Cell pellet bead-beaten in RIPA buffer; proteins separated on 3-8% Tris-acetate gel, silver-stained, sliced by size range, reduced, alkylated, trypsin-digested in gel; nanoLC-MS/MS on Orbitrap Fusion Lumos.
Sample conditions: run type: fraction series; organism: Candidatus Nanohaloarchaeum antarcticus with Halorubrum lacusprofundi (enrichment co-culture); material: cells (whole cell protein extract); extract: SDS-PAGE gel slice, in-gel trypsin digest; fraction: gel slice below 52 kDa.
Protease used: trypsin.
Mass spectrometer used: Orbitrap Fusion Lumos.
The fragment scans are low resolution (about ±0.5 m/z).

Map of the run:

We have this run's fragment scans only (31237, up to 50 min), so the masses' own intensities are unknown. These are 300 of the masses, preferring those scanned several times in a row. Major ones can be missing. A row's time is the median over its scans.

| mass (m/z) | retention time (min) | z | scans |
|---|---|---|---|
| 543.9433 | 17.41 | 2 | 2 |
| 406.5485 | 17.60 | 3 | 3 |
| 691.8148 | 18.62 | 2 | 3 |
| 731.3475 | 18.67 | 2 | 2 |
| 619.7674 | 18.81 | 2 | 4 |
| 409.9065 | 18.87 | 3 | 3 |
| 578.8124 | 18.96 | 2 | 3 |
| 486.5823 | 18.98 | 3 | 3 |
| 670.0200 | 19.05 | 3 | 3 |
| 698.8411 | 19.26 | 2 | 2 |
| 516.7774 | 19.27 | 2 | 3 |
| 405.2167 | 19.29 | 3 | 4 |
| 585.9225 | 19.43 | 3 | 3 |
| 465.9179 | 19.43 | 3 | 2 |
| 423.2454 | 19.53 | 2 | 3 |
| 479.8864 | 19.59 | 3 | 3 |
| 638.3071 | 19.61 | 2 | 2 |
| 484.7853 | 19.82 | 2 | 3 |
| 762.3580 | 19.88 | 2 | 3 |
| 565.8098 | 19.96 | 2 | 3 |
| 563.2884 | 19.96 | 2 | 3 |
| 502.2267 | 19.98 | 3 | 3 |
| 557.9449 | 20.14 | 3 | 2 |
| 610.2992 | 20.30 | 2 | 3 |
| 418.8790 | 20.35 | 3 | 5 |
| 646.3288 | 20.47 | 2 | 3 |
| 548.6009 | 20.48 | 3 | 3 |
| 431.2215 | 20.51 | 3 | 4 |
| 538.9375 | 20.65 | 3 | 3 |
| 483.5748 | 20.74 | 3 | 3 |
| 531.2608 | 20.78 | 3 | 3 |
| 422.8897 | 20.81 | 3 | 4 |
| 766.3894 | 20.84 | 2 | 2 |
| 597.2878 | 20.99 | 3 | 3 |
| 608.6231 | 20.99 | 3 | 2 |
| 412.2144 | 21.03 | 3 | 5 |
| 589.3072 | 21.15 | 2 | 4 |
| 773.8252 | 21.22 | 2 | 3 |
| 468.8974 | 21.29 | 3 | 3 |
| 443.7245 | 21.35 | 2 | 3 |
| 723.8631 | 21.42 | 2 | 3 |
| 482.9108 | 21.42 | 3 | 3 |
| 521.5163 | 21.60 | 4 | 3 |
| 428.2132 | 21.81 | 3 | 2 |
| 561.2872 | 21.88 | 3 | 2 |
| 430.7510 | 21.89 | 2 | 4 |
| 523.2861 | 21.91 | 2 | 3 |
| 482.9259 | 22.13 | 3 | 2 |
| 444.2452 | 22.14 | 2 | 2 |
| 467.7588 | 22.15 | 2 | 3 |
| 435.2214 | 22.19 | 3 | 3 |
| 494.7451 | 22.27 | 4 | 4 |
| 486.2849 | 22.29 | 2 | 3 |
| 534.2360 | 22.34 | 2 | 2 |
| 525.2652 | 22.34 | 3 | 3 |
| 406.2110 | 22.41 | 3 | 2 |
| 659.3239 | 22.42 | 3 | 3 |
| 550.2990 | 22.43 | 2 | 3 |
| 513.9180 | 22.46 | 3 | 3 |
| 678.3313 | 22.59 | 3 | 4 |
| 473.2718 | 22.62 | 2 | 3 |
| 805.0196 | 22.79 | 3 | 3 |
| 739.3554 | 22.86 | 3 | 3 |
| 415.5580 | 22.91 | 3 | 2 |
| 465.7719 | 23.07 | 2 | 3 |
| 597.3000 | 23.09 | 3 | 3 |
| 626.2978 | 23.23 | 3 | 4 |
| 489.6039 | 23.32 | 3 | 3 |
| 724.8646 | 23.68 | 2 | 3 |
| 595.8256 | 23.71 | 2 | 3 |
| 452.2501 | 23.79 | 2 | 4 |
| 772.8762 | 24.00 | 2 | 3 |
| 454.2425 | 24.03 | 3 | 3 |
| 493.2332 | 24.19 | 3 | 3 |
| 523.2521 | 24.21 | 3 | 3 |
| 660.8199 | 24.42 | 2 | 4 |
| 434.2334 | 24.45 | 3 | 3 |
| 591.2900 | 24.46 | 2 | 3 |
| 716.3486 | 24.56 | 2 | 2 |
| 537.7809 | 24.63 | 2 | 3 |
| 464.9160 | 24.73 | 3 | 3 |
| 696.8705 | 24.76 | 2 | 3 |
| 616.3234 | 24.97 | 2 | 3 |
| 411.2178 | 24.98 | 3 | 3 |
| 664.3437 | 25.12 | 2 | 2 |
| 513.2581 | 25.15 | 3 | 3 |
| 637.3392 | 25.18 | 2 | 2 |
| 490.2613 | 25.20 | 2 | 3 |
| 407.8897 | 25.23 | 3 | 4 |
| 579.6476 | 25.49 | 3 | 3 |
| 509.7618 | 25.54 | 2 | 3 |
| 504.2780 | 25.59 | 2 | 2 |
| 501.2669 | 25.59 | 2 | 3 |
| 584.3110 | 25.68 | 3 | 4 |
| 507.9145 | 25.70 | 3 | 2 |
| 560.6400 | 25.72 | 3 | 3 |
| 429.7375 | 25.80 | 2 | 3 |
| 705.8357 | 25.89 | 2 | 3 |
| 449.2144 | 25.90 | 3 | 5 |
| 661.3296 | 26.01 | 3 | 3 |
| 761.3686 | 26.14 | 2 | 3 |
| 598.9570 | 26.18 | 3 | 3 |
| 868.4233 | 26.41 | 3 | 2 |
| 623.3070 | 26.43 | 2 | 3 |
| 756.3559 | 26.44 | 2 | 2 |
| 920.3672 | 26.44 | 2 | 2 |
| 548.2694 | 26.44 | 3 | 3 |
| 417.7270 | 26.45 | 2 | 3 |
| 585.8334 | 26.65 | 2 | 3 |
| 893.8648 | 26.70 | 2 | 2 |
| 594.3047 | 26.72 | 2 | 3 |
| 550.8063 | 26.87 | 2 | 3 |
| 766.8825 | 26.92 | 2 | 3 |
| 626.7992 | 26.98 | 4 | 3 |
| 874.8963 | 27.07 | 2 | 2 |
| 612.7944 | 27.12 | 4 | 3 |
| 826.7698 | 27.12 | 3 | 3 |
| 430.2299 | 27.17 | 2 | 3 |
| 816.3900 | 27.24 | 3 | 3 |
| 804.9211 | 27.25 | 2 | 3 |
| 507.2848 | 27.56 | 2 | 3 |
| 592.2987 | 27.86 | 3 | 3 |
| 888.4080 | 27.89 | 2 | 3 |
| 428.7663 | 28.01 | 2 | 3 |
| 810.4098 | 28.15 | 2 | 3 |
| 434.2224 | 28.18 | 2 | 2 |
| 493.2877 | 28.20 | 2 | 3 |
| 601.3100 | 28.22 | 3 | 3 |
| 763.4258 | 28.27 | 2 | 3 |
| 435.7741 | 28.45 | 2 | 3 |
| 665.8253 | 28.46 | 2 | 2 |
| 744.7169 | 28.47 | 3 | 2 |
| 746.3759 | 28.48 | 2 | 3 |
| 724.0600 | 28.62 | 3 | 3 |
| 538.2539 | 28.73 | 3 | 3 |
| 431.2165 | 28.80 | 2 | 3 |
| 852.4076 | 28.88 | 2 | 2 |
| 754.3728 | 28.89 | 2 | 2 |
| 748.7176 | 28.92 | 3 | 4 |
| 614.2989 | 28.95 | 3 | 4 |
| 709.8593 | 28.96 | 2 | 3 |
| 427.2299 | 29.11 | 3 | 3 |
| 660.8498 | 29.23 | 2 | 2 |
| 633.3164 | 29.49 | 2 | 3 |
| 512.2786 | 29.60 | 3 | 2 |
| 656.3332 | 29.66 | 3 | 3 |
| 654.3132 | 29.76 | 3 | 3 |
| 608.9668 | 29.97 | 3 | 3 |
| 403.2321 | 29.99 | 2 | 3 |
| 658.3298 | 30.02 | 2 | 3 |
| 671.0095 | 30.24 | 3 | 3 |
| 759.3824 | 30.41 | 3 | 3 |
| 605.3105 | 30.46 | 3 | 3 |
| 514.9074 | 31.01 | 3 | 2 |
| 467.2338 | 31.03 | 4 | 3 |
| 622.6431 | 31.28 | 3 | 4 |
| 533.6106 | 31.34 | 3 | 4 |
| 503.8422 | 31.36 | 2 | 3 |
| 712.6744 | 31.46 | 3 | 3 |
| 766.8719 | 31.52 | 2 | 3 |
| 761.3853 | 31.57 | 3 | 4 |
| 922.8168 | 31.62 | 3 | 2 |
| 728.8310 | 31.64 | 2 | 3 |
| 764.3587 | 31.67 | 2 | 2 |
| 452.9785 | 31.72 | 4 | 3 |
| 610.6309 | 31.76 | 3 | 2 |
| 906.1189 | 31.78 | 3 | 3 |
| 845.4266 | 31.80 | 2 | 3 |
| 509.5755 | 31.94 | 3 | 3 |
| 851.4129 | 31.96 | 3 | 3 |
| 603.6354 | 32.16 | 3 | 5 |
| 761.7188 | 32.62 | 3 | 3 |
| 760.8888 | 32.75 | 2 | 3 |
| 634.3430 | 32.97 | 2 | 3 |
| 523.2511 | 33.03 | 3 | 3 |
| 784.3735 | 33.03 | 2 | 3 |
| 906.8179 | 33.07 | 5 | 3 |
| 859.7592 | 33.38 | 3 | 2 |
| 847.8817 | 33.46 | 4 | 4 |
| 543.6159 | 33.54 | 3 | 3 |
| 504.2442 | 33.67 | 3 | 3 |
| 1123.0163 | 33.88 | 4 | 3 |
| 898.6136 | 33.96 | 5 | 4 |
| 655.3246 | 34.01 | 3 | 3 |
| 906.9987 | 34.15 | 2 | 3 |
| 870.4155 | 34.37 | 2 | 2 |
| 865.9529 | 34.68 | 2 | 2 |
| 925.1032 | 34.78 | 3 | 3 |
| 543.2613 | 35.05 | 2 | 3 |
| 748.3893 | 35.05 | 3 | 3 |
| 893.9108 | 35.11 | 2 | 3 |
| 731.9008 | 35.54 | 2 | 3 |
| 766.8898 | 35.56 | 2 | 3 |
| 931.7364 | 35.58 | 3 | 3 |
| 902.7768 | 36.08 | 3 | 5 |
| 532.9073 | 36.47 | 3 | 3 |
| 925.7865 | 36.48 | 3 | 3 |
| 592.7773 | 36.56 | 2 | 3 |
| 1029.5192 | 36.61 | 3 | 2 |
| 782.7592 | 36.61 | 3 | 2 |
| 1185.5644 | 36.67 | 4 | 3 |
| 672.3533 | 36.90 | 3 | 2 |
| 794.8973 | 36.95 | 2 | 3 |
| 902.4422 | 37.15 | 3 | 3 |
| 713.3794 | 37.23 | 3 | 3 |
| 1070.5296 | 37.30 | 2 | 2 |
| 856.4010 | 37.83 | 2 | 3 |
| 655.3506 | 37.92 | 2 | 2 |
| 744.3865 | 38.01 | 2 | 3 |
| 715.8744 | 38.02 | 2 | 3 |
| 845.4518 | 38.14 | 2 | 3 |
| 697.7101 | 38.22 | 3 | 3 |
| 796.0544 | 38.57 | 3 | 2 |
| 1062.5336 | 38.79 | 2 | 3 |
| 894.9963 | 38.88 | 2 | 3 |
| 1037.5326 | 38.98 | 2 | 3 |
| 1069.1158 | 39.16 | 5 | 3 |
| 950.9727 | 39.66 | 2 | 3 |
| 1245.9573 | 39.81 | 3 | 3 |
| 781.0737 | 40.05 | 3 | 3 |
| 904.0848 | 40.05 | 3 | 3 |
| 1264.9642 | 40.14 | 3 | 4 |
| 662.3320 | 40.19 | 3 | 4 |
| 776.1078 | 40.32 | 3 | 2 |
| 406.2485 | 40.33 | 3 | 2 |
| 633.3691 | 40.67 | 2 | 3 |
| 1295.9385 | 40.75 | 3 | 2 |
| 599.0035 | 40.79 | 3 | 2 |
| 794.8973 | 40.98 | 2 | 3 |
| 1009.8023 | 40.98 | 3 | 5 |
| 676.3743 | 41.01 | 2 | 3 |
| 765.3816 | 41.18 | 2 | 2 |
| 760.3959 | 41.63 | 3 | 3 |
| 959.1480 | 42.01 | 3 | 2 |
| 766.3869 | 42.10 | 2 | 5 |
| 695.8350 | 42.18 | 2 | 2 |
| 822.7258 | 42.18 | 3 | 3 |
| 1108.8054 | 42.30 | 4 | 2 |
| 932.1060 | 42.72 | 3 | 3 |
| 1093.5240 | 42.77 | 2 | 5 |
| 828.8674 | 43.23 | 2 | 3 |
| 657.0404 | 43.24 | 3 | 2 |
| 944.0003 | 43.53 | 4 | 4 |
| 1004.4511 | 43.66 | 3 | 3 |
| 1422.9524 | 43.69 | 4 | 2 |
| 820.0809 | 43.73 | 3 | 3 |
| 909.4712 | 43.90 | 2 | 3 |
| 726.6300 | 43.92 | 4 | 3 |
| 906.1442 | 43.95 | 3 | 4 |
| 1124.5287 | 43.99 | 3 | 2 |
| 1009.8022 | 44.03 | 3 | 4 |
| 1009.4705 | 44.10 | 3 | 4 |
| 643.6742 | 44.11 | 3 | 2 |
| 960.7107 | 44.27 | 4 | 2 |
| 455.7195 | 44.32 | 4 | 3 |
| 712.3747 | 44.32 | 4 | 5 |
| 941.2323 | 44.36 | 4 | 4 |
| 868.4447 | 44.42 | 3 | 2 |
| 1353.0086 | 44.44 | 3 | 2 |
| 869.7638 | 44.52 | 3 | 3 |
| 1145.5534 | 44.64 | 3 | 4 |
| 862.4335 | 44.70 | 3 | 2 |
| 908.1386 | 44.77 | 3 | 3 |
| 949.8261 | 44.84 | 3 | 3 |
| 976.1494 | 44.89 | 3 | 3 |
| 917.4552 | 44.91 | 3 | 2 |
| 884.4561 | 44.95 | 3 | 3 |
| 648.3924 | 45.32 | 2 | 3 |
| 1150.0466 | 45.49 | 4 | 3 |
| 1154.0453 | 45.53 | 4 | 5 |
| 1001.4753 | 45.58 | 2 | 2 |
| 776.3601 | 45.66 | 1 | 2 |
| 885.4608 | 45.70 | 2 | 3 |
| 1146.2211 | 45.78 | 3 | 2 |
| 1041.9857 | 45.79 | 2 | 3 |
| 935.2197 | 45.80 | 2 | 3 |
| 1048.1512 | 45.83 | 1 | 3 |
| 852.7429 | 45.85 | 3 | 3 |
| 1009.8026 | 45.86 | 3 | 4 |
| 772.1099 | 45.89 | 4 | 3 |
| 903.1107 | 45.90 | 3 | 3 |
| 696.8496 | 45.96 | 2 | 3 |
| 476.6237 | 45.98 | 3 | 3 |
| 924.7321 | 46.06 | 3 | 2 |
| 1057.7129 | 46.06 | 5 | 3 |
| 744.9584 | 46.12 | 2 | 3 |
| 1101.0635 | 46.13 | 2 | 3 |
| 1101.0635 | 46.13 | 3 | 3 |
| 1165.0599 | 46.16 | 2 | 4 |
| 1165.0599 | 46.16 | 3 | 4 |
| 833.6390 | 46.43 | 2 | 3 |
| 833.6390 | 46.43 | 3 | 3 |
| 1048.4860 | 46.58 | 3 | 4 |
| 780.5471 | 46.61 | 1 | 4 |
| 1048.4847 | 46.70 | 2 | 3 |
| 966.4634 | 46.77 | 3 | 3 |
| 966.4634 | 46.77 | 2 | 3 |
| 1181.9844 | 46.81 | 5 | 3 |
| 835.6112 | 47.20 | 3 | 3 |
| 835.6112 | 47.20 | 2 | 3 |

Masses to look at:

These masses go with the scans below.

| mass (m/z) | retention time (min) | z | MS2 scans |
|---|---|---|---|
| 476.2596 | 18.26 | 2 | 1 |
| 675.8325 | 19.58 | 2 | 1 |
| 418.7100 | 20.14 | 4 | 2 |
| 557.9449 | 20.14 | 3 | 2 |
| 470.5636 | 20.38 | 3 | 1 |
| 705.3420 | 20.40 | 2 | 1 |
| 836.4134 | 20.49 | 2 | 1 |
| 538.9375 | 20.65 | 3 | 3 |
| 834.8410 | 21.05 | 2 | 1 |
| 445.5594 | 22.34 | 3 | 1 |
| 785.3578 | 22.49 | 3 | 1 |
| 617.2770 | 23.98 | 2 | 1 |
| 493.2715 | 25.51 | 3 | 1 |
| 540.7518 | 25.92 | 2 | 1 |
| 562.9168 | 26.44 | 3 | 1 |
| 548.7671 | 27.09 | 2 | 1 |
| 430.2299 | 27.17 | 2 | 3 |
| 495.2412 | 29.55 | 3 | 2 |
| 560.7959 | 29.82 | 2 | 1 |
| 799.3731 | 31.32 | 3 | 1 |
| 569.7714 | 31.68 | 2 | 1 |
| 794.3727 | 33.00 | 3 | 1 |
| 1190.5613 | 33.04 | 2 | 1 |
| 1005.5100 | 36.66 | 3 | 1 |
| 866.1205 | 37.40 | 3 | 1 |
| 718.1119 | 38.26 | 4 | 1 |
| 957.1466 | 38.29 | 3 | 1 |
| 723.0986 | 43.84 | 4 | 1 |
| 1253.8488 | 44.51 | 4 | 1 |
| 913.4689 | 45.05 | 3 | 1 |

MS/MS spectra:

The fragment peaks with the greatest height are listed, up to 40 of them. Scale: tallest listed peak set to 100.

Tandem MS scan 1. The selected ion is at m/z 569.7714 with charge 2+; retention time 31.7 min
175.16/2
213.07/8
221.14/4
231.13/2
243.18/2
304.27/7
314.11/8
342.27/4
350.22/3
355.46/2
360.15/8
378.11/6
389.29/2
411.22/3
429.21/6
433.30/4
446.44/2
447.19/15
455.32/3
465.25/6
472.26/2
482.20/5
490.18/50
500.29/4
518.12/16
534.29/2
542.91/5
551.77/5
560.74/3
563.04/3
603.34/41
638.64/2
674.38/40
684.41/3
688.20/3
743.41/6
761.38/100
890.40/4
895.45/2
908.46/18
Ranking:
1. (+42.01)-STFSAIGEER: 99%
Labelled peaks:
761.38: y7
490.18: y4
603.34: y5
674.38: y6
908.46: y8
518.12: b5-H2O
447.19: b4-H2O
360.15: b3-H2O
213.07: b2-H2O
304.27: y2
378.11: b3
743.41: y7-H2O
465.25: b4
433.30: y3
890.40: y8-H2O
350.22: a3
231.13: b2
472.26: y4-H2O
175.16: y1

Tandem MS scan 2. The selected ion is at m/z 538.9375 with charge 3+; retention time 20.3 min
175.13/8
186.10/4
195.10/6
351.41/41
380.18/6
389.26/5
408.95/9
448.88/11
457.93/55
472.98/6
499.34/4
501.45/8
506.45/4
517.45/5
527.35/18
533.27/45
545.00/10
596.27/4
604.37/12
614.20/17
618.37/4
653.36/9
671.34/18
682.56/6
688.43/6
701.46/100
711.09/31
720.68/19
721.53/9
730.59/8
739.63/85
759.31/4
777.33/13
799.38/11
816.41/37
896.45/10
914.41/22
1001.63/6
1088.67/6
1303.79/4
Ranking:
1. HGGGAFSGKDPSKVDR: 99%
Labelled peaks:
701.46: y6
739.63: y15(2+)
457.93: b10(2+)
533.27: prec-H2O(3+)
351.41: y6(2+)
816.41: y7
711.09: y14(2+)
914.41: b10
720.68: b15(2+)
527.35: b6
671.34: b8
614.20: b7
604.37: y5
799.38: b9
448.88: b10-H2O(2+)
545.00: y10(2+)
896.45: b10-H2O
653.36: b8-H2O or y12(2+)
408.95: y7(2+)
730.59: y15-H2O(2+)
175.13: y1
501.45: y9(2+)
1001.63: y9
380.18: b5
1088.67: y10
682.56: y13(2+)
472.98: y8(2+)
195.10: b2
517.45: y4
389.26: y3
506.45: b11(2+)
618.37: y11(2+)
596.27: b7-H2O

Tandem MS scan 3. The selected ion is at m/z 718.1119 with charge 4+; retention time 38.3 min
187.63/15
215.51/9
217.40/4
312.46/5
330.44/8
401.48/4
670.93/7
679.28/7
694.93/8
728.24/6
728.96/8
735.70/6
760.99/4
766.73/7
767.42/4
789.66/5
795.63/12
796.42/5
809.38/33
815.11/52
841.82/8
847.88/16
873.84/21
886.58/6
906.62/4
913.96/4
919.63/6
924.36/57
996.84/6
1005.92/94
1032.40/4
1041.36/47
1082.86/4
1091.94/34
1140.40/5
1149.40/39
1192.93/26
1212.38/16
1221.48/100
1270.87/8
Ranking:
1. ITDVGSDTAYTEFIKYELTRDYLR: 99%
Labelled peaks:
1221.48: y20(2+)
1005.92: y15(2+)
924.36: y14(2+)
1041.36: y16(2+)
1149.40: y18(2+)
1091.94: y17(2+)
809.38: y12(2+)
1192.93: y19(2+)
873.84: y13(2+)
1212.38: y20-H2O(2+)
847.88: y21(3+)
795.63: y19(3+)
215.51: b4(2+) or b2
330.44: b3
1270.87: y21(2+)
766.73: y18(3+)
670.93: y15(3+)
735.70: y11(2+)
728.24: y17(3+)

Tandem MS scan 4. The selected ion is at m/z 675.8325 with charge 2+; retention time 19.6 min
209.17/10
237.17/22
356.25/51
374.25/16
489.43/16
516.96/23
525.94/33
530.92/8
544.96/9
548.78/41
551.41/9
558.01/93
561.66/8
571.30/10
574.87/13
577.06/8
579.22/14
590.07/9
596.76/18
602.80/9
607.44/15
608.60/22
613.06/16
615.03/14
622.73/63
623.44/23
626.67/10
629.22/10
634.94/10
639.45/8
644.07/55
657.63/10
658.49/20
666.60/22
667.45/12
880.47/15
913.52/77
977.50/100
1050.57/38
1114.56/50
Ranking:
1. HVHPSM(+15.99)TAAVER: 99%
Labelled peaks:
977.50: y9
558.01: y10(2+)
356.25: b3-H2O
1114.56: y10
548.78: y10-H2O(2+)
237.17: b2
489.43: y9(2+)
374.25: b3
880.47: y8
607.44: y11(2+)
209.17: a2

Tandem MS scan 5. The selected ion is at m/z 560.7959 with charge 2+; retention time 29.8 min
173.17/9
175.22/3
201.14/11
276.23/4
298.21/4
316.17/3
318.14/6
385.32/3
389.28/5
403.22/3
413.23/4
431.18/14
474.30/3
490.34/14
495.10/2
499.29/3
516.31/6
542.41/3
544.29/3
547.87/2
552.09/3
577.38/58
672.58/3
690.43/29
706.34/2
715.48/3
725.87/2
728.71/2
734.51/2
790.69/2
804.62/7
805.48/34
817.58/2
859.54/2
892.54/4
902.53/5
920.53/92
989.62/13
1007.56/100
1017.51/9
Ranking:
1. LSDDLSTLTR: 99%
Labelled peaks:
1007.56: y9
920.53: y8
577.38: y5
805.48: y7
690.43: y6
490.34: y4
431.18: b4
989.62: y9-H2O
201.14: b2
173.17: a2
516.31: a5
389.28: y3
902.53: y8-H2O
298.21: b3-H2O
276.23: y2
413.23: b4-H2O
316.17: b3
544.29: b5
672.58: y6-H2O
175.22: y1

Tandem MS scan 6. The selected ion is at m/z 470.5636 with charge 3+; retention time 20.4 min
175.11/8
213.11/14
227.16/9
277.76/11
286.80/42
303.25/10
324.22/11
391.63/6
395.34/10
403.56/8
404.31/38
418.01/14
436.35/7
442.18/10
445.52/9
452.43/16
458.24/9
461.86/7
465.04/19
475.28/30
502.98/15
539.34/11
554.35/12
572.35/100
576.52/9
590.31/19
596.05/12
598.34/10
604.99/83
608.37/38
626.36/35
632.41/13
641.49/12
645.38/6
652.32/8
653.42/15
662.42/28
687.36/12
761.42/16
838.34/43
Ranking:
1. SVHAGSSPDPATGAR: 99%
Labelled peaks:
572.35: y6
838.34: b9
286.80: y6(2+)
404.31: y4
608.37: b7-H2O
626.36: b7
475.28: y5
687.36: y7
554.35: b12(2+) or y6-H2O
324.22: b3
539.34: b6
395.34: b4
303.25: y3
458.24: y5-NH3
175.11: y1
436.35: y9(2+)

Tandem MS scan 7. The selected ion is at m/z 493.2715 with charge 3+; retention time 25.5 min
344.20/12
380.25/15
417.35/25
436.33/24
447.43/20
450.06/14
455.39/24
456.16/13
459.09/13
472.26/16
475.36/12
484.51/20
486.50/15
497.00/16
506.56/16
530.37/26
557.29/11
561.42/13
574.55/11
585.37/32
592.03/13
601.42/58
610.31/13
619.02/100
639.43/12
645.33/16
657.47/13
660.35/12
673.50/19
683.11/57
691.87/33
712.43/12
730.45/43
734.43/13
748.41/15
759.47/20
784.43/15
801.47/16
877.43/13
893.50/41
Ranking:
1. LKDEVYEAINRK: 99%
Labelled peaks:
619.02: y10(2+)
601.42: y5
683.11: y11(2+)
730.45: y6
893.50: y7
585.37: b5
530.37: y4
417.35: y3
447.43: y7(2+)
497.00: y8(2+)
748.41: b6
561.42: y9(2+)
657.47: b11-H2O(2+)
877.43: b7

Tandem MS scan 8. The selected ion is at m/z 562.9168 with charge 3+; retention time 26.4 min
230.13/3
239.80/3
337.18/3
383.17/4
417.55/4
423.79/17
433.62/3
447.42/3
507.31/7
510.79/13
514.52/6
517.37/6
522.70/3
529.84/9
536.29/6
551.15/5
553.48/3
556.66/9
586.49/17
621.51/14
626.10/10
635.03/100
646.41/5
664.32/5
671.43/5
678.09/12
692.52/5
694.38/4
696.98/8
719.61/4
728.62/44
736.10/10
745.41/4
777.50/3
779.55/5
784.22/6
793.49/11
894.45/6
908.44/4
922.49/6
Ranking:
1. ESSDPGTFSGEDFRR: 99%
Labelled peaks:
635.03: y11(2+)
423.79: y11(3+)
586.49: y10(2+)
736.10: y13(2+)
626.10: y11-H2O(2+)
507.31: y8(2+)
692.52: y12(2+)
908.44: b9
433.62: y7(2+)
239.80: y3(2+)

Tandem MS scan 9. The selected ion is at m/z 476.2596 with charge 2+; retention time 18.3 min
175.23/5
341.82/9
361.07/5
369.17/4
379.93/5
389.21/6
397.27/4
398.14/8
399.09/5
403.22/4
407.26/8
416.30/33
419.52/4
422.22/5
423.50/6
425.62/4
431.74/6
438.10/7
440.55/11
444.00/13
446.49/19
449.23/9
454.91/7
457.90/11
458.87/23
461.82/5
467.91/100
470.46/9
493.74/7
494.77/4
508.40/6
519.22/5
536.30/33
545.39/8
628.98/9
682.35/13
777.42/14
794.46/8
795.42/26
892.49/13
Ranking:
1. RIHEPSGR: 99%
Labelled peaks:
416.30: y4
536.30: b4
795.42: y7
777.42: b7
682.35: y6
341.82: y6(2+)
407.26: b3
545.39: y5
508.40: a4
175.23: y1
519.22: b4-NH3

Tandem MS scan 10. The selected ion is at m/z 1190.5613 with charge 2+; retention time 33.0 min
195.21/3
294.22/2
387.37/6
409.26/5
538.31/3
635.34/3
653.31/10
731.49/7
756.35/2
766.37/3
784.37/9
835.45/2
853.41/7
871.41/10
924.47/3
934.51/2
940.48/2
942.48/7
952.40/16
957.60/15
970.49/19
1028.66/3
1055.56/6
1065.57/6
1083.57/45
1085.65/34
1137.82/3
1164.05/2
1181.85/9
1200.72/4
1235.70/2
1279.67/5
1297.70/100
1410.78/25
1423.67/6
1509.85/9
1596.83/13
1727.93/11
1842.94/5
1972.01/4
Ranking:
1. HGVDEDMSVIPDGAPEGATDLVR: 99%
Labelled peaks:
1297.70: y13
1083.57: b10
1085.65: y11
1410.78: y14
970.49: b9
952.40: b9-H2O
957.60: y9
1596.83: y16
1727.93: y17
871.41: b8
653.31: b6
1181.85: prec-H2O(2+)
1509.85: y15
784.37: b7
942.48: a9
731.49: y7
853.41: b8-H2O
1055.56: a10
1423.67: b14
387.37: y3
1065.57: b10-H2O
1279.67: y13-H2O
1842.94: y18
409.26: b4
1200.72: y12
1972.01: y19
538.31: b5
766.37: b7-H2O
635.34: b6-H2O
1028.66: y10
195.21: b2
294.22: b3
756.35: a7

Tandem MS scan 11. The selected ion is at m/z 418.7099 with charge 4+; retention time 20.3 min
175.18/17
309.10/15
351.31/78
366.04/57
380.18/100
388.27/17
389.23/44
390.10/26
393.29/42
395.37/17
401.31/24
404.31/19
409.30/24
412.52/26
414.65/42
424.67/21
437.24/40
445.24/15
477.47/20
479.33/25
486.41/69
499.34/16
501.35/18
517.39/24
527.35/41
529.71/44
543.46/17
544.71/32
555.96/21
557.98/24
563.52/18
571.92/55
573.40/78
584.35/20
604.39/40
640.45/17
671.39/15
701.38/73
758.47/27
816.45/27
Compared with scan 2, the neutral mass is about 57.02 Da heavier. Shared peaks include scan 2's b6, b8, y1, y3, y4, y5, y6 and y6(2+). Shifted by that mass, divided by the ion's charge: that scan's b10(2+) to 486.41, y7(2+) to 437.24, y8(2+) to 501.35, y9(2+) to 529.71, y10(2+) to 573.40.
Ranking:
1. HGGGAFSGKD(+57.02)PSKVDR: 50%
2. HGGGAFSGK(+57.02)DPSKVDR: 10%
3. H(+57.02)GGGAFSGKDPSKVDR: 5%
4. (+57.02)-HGGGAFSGKDPSKVDR: 5%
5. other: 30%
Labelled peaks (first sequence):
380.18: b5
351.31: y6(2+)
573.40: y10(2+)
701.38: y6
486.41: b10(2+)
529.71: y9(2+)
389.23: y3
527.35: b6
437.24: y7(2+)
604.39: y5
517.39: y4
477.47: b10-H2O(2+)
501.35: y8(2+)
175.18: y1
499.34: y4-H2O
671.39: b8
309.10: b4

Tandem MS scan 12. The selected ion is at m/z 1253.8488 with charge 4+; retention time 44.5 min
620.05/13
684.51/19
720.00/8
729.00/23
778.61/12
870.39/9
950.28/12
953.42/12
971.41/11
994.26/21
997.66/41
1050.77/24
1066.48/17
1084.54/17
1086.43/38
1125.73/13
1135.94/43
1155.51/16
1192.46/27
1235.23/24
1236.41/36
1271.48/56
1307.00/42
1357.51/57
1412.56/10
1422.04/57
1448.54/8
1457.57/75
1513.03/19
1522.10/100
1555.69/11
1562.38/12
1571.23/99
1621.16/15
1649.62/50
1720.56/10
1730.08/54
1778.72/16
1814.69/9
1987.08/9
Ranking: no peptide assigned

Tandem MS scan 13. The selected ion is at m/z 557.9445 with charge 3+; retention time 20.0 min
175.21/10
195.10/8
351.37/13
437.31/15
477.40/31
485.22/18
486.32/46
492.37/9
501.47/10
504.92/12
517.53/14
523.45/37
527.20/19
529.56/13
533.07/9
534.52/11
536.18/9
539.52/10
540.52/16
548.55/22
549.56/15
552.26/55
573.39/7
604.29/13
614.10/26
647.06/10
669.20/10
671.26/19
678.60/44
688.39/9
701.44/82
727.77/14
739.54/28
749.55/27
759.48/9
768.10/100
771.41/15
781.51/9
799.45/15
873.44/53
Compared with scan 2, the neutral mass is about 57.02 Da heavier. The peaks in common include scan 2's b2, b6, b8, b9, y1, y5, y6 and y6(2+). Moved by the same mass, divided by the ion's charge: scan 2's b10(2+) to 486.32, b15(2+) to 749.55, y7 to 873.44, y7(2+) to 437.31, y8(2+) to 501.47.
Ranking:
1. HGGGAFSGKD(+57.02)PSKVDR: 90%
Labelled peaks:
768.10: y15(2+)
701.44: y6
552.26: prec-H2O(3+)
873.44: y7
486.32: b10(2+)
477.40: b10-H2O(2+)
739.54: y14(2+)
749.55: b15(2+)
671.26: b8
527.20: b6
437.31: y7(2+)
799.45: b9
604.29: y5
351.37: y6(2+)
647.06: y11(2+)
175.21: y1
501.47: y8(2+)
492.37: y8-H2O(2+)
195.10: b2
573.39: y10(2+)

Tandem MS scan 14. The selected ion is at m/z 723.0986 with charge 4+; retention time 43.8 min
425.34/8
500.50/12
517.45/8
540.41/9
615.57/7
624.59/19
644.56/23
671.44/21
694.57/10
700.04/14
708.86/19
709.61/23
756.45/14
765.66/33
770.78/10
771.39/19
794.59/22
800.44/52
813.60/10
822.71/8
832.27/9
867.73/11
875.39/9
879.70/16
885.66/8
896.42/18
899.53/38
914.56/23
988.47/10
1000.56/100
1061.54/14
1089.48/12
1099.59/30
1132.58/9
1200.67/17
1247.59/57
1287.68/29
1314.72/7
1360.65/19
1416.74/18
Ranking:
1. ASTLDHMGTFADLLESTVTVEMDLHR: 99%
Labelled peaks:
1000.56: y8
1247.59: b12
800.44: y6
899.53: y7
765.66: y13(2+)
1099.59: y9
1287.68: y11
644.56: y11(2+)
914.56: b9
671.44: y5
708.86: y12(2+)
624.59: b12(2+)
1360.65: b13
1416.74: y12
1200.67: y10
879.70: y15(2+)
1061.54: b10
756.45: b7 or y13-H2O(2+)
988.47: y17(2+)
1132.58: b11
540.41: y4
425.34: y3
615.57: b12-H2O(2+)

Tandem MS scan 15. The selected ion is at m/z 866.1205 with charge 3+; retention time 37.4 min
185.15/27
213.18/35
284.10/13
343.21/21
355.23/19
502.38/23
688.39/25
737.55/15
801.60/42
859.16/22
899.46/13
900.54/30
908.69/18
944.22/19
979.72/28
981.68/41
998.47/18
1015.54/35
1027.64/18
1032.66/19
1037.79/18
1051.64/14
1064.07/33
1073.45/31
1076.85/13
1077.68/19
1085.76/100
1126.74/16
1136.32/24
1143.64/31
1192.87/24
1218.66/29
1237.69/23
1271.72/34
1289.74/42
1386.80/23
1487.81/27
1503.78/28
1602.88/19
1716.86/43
Ranking:
1. LVLTPDAAVNDTDKQDVIADVLDR: 99%
Labelled peaks:
1085.76: y20(2+)
1716.86: y15
801.60: y7
981.68: b19-H2O(2+)
1015.54: y9
213.18: b2
1271.72: y11
1143.64: y10
900.54: y8
979.72: y18(2+)
185.15: a2
1487.81: y13
688.39: y6
1136.32: y21(2+)
1192.87: y22(2+)
502.38: y4
1386.80: y12
859.16: y15(2+)
1602.88: y14
944.22: y17(2+)
998.47: y9-NH3
908.69: y16(2+)
899.46: y16-H2O(2+)

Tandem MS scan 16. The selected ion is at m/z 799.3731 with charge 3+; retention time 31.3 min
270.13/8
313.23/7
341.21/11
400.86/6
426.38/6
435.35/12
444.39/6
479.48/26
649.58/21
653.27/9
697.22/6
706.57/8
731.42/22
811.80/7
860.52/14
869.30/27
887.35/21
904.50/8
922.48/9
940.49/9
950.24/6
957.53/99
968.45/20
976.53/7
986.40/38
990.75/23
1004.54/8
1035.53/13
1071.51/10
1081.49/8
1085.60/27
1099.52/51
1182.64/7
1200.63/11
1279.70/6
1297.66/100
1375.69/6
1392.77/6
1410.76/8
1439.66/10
Compared with scan 10, the neutral mass is about 15.99 Da heavier. Recurring here: that scan's b6, y7, y9, y11, y12, y13 and y14. Shifted by that mass: that scan's b8 to 887.35, b9 to 986.40, b10 to 1099.52, b14 to 1439.66.
Ranking:
1. HGVDEDM(+15.99)SVIPDGAPEGATDLVR: 90%
Labelled peaks:
1297.66: y13
957.53: y9
1099.52: b10
986.40: b9
869.30: b8-H2O
1085.60: y11
479.48: y9(2+)
731.42: y7
649.58: y13(2+)
887.35: b8
968.45: b9-H2O
860.52: y8
435.35: b8-H2O(2+)
1200.63: y12
1071.51: a10
1439.66: b14
653.27: b6
940.49: y9-NH3
1081.49: b10-H2O
1410.76: y14
1182.64: y12-H2O
1279.70: y13-H2O
1392.77: y14-H2O
444.39: b8(2+)
400.86: b7(2+)

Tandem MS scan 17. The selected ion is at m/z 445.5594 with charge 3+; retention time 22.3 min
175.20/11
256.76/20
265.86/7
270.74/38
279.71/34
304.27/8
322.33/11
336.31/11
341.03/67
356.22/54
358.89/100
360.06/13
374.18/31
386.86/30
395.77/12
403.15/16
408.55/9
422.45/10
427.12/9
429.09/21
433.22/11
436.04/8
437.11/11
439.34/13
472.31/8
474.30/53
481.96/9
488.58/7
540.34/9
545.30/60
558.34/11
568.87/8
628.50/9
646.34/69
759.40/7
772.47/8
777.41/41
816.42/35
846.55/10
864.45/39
Ranking:
1. HVHPSMTAAVER: 99%
Labelled peaks:
646.34: y6
545.30: y5
356.22: b3-H2O
474.30: y4
777.41: y7
864.45: y8
279.71: b5(2+)
374.18: b3
386.86: b7-H2O(2+)
403.15: y3
395.77: b7(2+)
336.31: b6-H2O(2+)
558.34: b5
175.20: y1
422.45: b8-H2O(2+)
540.34: b5-H2O
304.27: y2
472.31: y9-H2O(2+)
772.47: b7-H2O
759.40: y7-H2O

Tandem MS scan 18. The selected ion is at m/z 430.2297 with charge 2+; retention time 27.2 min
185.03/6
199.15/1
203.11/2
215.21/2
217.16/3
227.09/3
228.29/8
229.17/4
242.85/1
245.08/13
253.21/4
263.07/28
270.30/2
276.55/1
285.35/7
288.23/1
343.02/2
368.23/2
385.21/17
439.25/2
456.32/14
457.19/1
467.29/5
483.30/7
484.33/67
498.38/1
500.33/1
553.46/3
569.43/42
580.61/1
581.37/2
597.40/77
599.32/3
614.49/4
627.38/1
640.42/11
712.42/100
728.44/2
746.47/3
Ranking:
1. IRDVLDE: 99%
Labelled peaks:
712.42: b6
597.40: b5
484.33: b4
569.43: a5
263.07: y2
385.21: b3
456.32: a4
245.08: y2-H2O
467.29: b4-NH3
253.21: b2-NH3
746.47: y6
270.30: b2
368.23: b3-NH3
728.44: y6-H2O

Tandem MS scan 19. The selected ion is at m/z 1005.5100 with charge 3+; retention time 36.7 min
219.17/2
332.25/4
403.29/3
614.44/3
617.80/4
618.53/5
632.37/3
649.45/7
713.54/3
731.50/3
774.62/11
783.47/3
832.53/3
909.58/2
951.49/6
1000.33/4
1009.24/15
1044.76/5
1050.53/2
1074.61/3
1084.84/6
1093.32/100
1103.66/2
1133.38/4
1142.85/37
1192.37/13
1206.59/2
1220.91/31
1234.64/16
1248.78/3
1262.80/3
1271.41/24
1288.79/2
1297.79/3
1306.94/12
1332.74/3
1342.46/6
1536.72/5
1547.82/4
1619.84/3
Ranking:
1. AFLAATGVVPAPGAEDVVDAGGREDVEVFR: 90%
Labelled peaks:
1093.32: y21(2+)
1142.85: y22(2+)
1220.91: y24(2+)
1271.41: y25(2+)
1234.64: y11
1009.24: y19(2+)
1192.37: y23(2+)
1306.94: y26(2+)
774.62: y14(2+)
649.45: y5
1342.46: y27(2+)
951.49: y18-H2O(2+)
1044.76: y20(2+)
332.25: b3
1547.82: y14
617.80: y11(2+)
713.54: b8-H2O
1332.74: y12-NH3
731.50: b8
614.44: b7-H2O
219.17: b2
1288.79: b27-H2O(2+)
909.58: b10-H2O

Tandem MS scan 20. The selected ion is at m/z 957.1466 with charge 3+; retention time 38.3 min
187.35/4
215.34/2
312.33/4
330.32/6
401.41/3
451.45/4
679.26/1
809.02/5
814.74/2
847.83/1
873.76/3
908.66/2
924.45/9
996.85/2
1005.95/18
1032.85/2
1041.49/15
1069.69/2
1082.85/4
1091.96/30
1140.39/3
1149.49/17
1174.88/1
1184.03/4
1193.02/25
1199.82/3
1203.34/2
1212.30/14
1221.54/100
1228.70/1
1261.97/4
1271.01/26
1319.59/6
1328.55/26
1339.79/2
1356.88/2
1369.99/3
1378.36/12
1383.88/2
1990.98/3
The same neutral mass as scan 3, in a different charge state and at about the same time. The peaks in common include that scan's y14(2+), y15(2+), y16(2+), y17(2+), y18(2+), y19(2+), y20(2+) and y21(2+).
Ranking:
1. ITDVGSDTAYTEFIKYELTRDYLR: 99%
Labelled peaks:
1221.54: y20(2+)
1091.96: y17(2+)
1328.55: y22(2+)
1271.01: y21(2+)
1193.02: y19(2+)
1005.95: y15(2+)
1149.49: y18(2+)
1041.49: y16(2+)
1212.30: y20-H2O(2+)
1378.36: y23(2+)
924.45: y14(2+)
330.32: b3
809.02: y12(2+)
451.45: y3
312.33: b3-H2O
187.35: a2
1082.85: y17-H2O(2+)
873.76: y13(2+)
1356.88: y10
1228.70: y9

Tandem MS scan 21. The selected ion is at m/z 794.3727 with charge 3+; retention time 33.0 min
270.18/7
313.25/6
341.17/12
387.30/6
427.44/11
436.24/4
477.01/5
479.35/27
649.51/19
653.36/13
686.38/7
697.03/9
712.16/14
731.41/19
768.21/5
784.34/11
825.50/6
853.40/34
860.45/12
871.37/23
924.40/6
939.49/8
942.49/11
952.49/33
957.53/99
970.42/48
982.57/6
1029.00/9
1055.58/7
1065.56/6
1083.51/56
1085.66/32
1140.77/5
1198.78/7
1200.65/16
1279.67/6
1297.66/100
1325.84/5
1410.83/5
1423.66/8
Ranking:
1. HGVDEDMSVIPDGAPEGATDLVR at M+1: 99%
Labelled peaks:
1297.66: y13
957.53: y9
1083.51: b10
970.42: b9
853.40: b8-H2O
952.49: b9-H2O
1085.66: y11
479.35: y9(2+)
871.37: b8
731.41: y7
649.51: y13(2+)
1200.65: y12
712.16: b14(2+)
653.36: b6
860.45: y8
427.44: b8-H2O(2+)
784.34: b7
942.49: a9
697.03: y14-H2O(2+)
1423.66: b14
939.49: y9-H2O
1055.58: a10
1279.67: y13-H2O
387.30: y3
825.50: b16(2+)
1065.56: b10-H2O
1410.83: y14
436.24: b8(2+)

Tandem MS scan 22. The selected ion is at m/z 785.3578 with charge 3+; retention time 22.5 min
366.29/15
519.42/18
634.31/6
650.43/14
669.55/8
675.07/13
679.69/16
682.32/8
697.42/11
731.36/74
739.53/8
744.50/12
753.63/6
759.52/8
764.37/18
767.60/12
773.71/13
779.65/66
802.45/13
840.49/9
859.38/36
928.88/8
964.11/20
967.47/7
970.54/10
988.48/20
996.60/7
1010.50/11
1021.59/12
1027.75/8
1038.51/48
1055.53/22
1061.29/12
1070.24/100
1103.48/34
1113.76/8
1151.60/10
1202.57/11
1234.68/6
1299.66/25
Ranking:
1. QSPDANRQSAPVDEGAPDESAGR: 99%
Labelled peaks:
1070.24: y21(2+)
731.36: y7
779.65: prec-H2O(3+)
1038.51: b10-NH3
859.38: y9
1103.48: y11
1299.66: y13
1055.53: b10
988.48: y10
964.11: y19(2+)
519.42: y5 or b10-H2O(2+)
366.29: y7(2+)
650.43: y13(2+)
802.45: y8
675.07: b13-H2O(2+)
1021.59: y20(2+)
1202.57: y12
970.54: y10-H2O
739.53: b14-H2O(2+)
1113.76: y22(2+)
928.88: y18(2+)
967.47: b9-NH3
634.31: y6
1234.68: b12-NH3

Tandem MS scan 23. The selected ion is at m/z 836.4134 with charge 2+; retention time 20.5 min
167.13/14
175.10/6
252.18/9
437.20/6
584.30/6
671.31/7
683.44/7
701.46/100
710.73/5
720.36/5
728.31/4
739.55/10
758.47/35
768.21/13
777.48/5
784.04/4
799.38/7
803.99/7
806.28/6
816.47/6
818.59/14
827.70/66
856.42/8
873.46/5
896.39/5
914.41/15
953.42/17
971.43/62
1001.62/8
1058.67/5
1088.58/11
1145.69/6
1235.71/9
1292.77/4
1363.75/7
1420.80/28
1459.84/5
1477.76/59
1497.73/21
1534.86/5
Ranking: no reliable match

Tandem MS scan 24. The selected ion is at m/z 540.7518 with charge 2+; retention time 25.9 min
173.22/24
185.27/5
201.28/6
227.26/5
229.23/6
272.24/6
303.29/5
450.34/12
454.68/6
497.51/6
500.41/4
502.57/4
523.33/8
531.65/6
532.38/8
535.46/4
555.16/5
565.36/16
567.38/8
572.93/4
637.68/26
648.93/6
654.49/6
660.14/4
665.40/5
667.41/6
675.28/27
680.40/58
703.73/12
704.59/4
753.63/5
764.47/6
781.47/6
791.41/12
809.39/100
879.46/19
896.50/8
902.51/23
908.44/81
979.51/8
Ranking:
1. TAVEDDFAGR: 99%
Labelled peaks:
809.39: y7
908.44: y8
680.40: y6
173.22: b2
565.36: y5
791.41: y7-H2O
450.34: y4
979.51: y9
272.24: b3
303.29: y3

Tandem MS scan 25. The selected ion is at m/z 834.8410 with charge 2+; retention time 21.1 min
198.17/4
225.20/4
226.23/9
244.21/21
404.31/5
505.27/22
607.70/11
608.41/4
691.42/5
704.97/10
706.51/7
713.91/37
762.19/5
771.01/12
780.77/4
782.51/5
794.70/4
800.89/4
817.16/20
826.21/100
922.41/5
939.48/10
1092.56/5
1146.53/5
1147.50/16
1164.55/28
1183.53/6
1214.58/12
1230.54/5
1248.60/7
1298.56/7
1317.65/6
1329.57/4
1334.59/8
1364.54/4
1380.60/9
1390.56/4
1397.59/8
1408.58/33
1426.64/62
Ranking:
1. QNPDC(+57.02)DRYDTC(+57.02)PK: 99%
Labelled peaks:
826.21: prec-H2O(2+)
1426.64: y11
713.91: y11(2+)
1408.58: b11-NH3 or y11-H2O
1164.55: b9
505.27: y4
244.21: y2
1147.50: b9-NH3
771.01: y12(2+)
1214.58: y9
607.70: y9(2+)
704.97: y11-H2O(2+) or b11-NH3(2+)
939.48: y7
226.23: y2-H2O or b2-NH3
1397.59: a11
1248.60: b10-NH3
1146.53: b9-H2O
922.41: y7-NH3
404.31: y3
1329.57: y10
225.20: b2-H2O

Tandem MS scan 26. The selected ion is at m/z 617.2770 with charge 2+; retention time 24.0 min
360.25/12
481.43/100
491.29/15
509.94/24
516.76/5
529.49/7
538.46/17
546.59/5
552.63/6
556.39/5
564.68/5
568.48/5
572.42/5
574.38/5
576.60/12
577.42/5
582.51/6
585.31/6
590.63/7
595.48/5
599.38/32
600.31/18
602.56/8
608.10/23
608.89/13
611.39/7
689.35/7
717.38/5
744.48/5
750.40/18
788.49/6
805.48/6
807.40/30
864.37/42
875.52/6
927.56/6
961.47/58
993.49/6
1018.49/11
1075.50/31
Ranking:
1. SAGGPGGMQMGGAR: 99%
Labelled peaks:
481.43: y10(2+)
961.47: y10
864.37: y9
1075.50: y12
807.40: y8
509.94: y11(2+)
608.10: prec-H2O(2+)
750.40: y7
538.46: y12(2+)
491.29: y5
360.25: y4
1018.49: y11

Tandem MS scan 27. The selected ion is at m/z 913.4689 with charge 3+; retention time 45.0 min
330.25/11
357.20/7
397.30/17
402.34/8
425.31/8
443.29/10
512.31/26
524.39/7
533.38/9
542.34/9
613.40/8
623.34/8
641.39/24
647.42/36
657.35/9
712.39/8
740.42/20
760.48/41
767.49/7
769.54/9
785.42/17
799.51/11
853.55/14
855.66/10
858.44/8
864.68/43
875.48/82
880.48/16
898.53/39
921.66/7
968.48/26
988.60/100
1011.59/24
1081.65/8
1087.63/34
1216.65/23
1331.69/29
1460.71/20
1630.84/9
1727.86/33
Ranking:
1. EAEIVDQLLPGLEDEVLDINMVQR: 99%
Labelled peaks:
988.60: y8
875.48: y7
864.68: y15(2+)
760.48: y6
898.53: b8
647.42: y5
1087.63: y9
1727.86: y15
1331.69: y11
968.48: y17-H2O(2+)
1011.59: b9
1216.65: y10
1460.71: y12
785.42: b7
880.48: b8-H2O
330.25: b3
443.29: b4
855.66: y15-H2O(2+)
533.38: y4
1630.84: y14
542.34: b5
657.35: b6
402.34: y3
425.31: b4-H2O
858.44: y7-NH3
524.39: b5-H2O
767.49: b7-H2O

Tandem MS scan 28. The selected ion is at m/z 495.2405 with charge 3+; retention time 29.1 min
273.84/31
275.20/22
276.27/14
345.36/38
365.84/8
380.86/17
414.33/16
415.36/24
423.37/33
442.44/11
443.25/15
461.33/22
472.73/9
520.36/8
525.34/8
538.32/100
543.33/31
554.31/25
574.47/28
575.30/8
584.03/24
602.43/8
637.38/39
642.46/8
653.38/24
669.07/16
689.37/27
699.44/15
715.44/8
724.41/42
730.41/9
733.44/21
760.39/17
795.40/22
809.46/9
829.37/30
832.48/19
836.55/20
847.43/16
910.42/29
Ranking:
1. HHWIDASVDTFR: 99%
Labelled peaks:
538.32: y4
724.41: y6
637.38: y5
345.36: b5(2+)
423.37: y3
910.42: y8
574.47: b4
689.37: b5
415.36: b7-H2O(2+)
461.33: b3
795.40: y7
275.20: b2
380.86: b6(2+)
760.39: b6
847.43: b7
443.25: b3-H2O
520.36: y4-H2O
575.30: b4 M+1

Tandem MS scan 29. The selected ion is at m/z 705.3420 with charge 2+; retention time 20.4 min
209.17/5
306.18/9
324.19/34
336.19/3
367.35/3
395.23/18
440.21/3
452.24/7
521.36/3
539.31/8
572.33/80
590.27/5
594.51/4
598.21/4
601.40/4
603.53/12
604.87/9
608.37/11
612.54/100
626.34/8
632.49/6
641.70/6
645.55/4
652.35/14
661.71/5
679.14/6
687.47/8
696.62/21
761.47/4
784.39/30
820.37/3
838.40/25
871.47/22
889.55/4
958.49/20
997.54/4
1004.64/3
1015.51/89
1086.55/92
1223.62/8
Same neutral mass as scan 6, in a different charge state and at about the same time. Shared peaks include scan 6's b3, b4, b6, b7, b9, y6 and y7.
Ranking:
1. SVHAGSSPDPATGAR: 99%
Labelled peaks:
612.54: y13(2+)
1086.55: y12
1015.51: y11
572.33: y6
324.19: b3
784.39: y8
838.40: b9
871.47: y9
696.62: prec-H2O(2+)
958.49: y10
395.23: b4
603.53: y13-H2O(2+)
608.37: b7-H2O
306.18: b3-H2O
626.34: b7
687.47: y7
539.31: b6
1223.62: y13
452.24: b5
997.54: y11-H2O
521.36: b6-H2O
367.35: a4
820.37: b9-H2O

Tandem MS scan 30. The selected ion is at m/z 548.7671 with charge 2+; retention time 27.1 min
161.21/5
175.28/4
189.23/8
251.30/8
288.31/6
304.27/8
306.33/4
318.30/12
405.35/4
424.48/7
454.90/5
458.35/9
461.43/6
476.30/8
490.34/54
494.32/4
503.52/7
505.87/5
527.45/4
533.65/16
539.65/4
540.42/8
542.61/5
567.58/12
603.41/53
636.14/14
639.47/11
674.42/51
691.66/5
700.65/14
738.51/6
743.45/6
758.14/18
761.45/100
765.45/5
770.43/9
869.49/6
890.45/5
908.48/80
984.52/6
Compared with scan 1, the neutral mass is about 42.01 Da lighter. Shared peaks include scan 1's y1, y2, y4, y5, y6, y7 and y8. Shifted by that mass: that scan's b2 to 189.23.
Ranking:
1. STFSAIGEER: 99%
Labelled peaks:
761.45: y7
908.48: y8
490.34: y4
603.41: y5
674.42: y6
318.30: b3-H2O
189.23: b2
476.30: b5-H2O
304.27: y2
743.45: y7-H2O
161.21: a2
765.45: a8
890.45: y8-H2O
454.90: y8(2+)
494.32: b5
405.35: b4-H2O
175.28: y1

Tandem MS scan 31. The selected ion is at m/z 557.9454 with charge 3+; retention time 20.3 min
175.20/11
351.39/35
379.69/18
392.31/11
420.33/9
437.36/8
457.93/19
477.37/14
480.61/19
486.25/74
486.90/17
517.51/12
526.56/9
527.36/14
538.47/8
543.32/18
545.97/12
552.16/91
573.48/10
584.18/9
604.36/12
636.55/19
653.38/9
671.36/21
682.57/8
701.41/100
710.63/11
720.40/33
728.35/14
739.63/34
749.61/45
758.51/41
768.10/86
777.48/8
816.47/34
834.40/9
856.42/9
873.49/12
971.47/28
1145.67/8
Ranking:
1. HGGGAFSGKD(+57.02)PSKVDR: 40%
2. (+57.02)-HGGGAFSGKDPSKVDR: 15%
3. HGGGAFSGK(+57.02)DPSKVDR: 10%
4. other: 35%
Labelled peaks (first sequence):
701.41: y6
552.16: prec-H2O(3+)
768.10: y15(2+)
486.25: b10(2+)
749.61: b15(2+)
351.39: y6(2+)
739.63: y14(2+)
971.47: b10
671.36: b8
527.36: b6
477.37: b10-H2O(2+)
873.49: y7
604.36: y5
175.20: y1
573.48: y10(2+)
856.42: y7-NH3
437.36: y7(2+)
1145.67: y10
682.57: y12(2+)

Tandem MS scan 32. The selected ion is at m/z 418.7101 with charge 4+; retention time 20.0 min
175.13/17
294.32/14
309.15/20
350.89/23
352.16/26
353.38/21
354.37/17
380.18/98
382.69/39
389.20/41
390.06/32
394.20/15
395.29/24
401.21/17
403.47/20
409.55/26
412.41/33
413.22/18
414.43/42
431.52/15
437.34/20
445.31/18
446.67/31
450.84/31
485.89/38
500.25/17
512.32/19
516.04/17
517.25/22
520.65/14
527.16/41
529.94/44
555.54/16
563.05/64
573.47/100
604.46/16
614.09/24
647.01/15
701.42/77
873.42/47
Same neutral mass as scan 13, in a different charge state and at about the same time. The peaks in common include scan 13's b6, y1, y5, y6, y7, y7(2+), y10(2+) and y11(2+).
Ranking:
1. HGGGAFSGKD(+57.02)PSKVDR: 75%
2. other: 25%
Labelled peaks:
573.47: y10(2+)
380.18: b5
701.42: y6
873.42: y7
529.94: y9(2+)
414.43: prec-H2O(4+)
527.16: b6
389.20: y3
382.69: y10(3+)
352.16: a5
517.25: y4
309.15: b4
437.34: y7(2+)
512.32: y15(3+)
175.13: y1
500.25: y4-NH3 or b15(3+)
604.46: y5
647.01: y11(2+)

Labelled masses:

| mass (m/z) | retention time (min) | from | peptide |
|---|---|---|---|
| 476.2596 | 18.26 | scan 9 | RIHEPSGR |
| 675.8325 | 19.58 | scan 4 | HVHPSM(+15.99)TAAVER |
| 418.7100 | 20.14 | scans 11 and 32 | HGGGAFSGKD(+57.02)PSKVDR (uncertain) |
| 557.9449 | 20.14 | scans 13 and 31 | HGGGAFSGKD(+57.02)PSKVDR |
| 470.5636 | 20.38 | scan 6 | SVHAGSSPDPATGAR |
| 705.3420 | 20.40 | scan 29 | SVHAGSSPDPATGAR |
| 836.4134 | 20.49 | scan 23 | unlabelled |
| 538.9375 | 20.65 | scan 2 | HGGGAFSGKDPSKVDR |
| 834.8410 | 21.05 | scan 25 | QNPDC(+57.02)DRYDTC(+57.02)PK |
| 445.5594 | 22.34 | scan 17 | HVHPSMTAAVER |
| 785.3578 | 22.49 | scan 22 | QSPDANRQSAPVDEGAPDESAGR |
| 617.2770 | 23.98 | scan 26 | SAGGPGGMQMGGAR |
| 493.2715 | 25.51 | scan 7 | LKDEVYEAINRK |
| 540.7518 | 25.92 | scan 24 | TAVEDDFAGR |
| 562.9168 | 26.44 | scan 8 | ESSDPGTFSGEDFRR |
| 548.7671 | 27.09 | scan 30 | STFSAIGEER |
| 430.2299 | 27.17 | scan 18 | IRDVLDE |
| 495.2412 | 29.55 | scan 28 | HHWIDASVDTFR |
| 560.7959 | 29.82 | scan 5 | LSDDLSTLTR |
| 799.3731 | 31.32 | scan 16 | HGVDEDM(+15.99)SVIPDGAPEGATDLVR |
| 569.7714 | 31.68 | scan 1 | (+42.01)-STFSAIGEER |
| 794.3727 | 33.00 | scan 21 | HGVDEDMSVIPDGAPEGATDLVR at M+1 |
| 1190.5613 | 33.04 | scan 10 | HGVDEDMSVIPDGAPEGATDLVR |
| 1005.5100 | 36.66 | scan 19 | AFLAATGVVPAPGAEDVVDAGGREDVEVFR |
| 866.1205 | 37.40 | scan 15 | LVLTPDAAVNDTDKQDVIADVLDR |
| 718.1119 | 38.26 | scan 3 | ITDVGSDTAYTEFIKYELTRDYLR |
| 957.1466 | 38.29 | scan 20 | ITDVGSDTAYTEFIKYELTRDYLR |
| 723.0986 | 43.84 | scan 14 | ASTLDHMGTFADLLESTVTVEMDLHR |
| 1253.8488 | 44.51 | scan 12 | unlabelled |
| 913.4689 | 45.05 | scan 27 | EAEIVDQLLPGLEDEVLDINMVQR |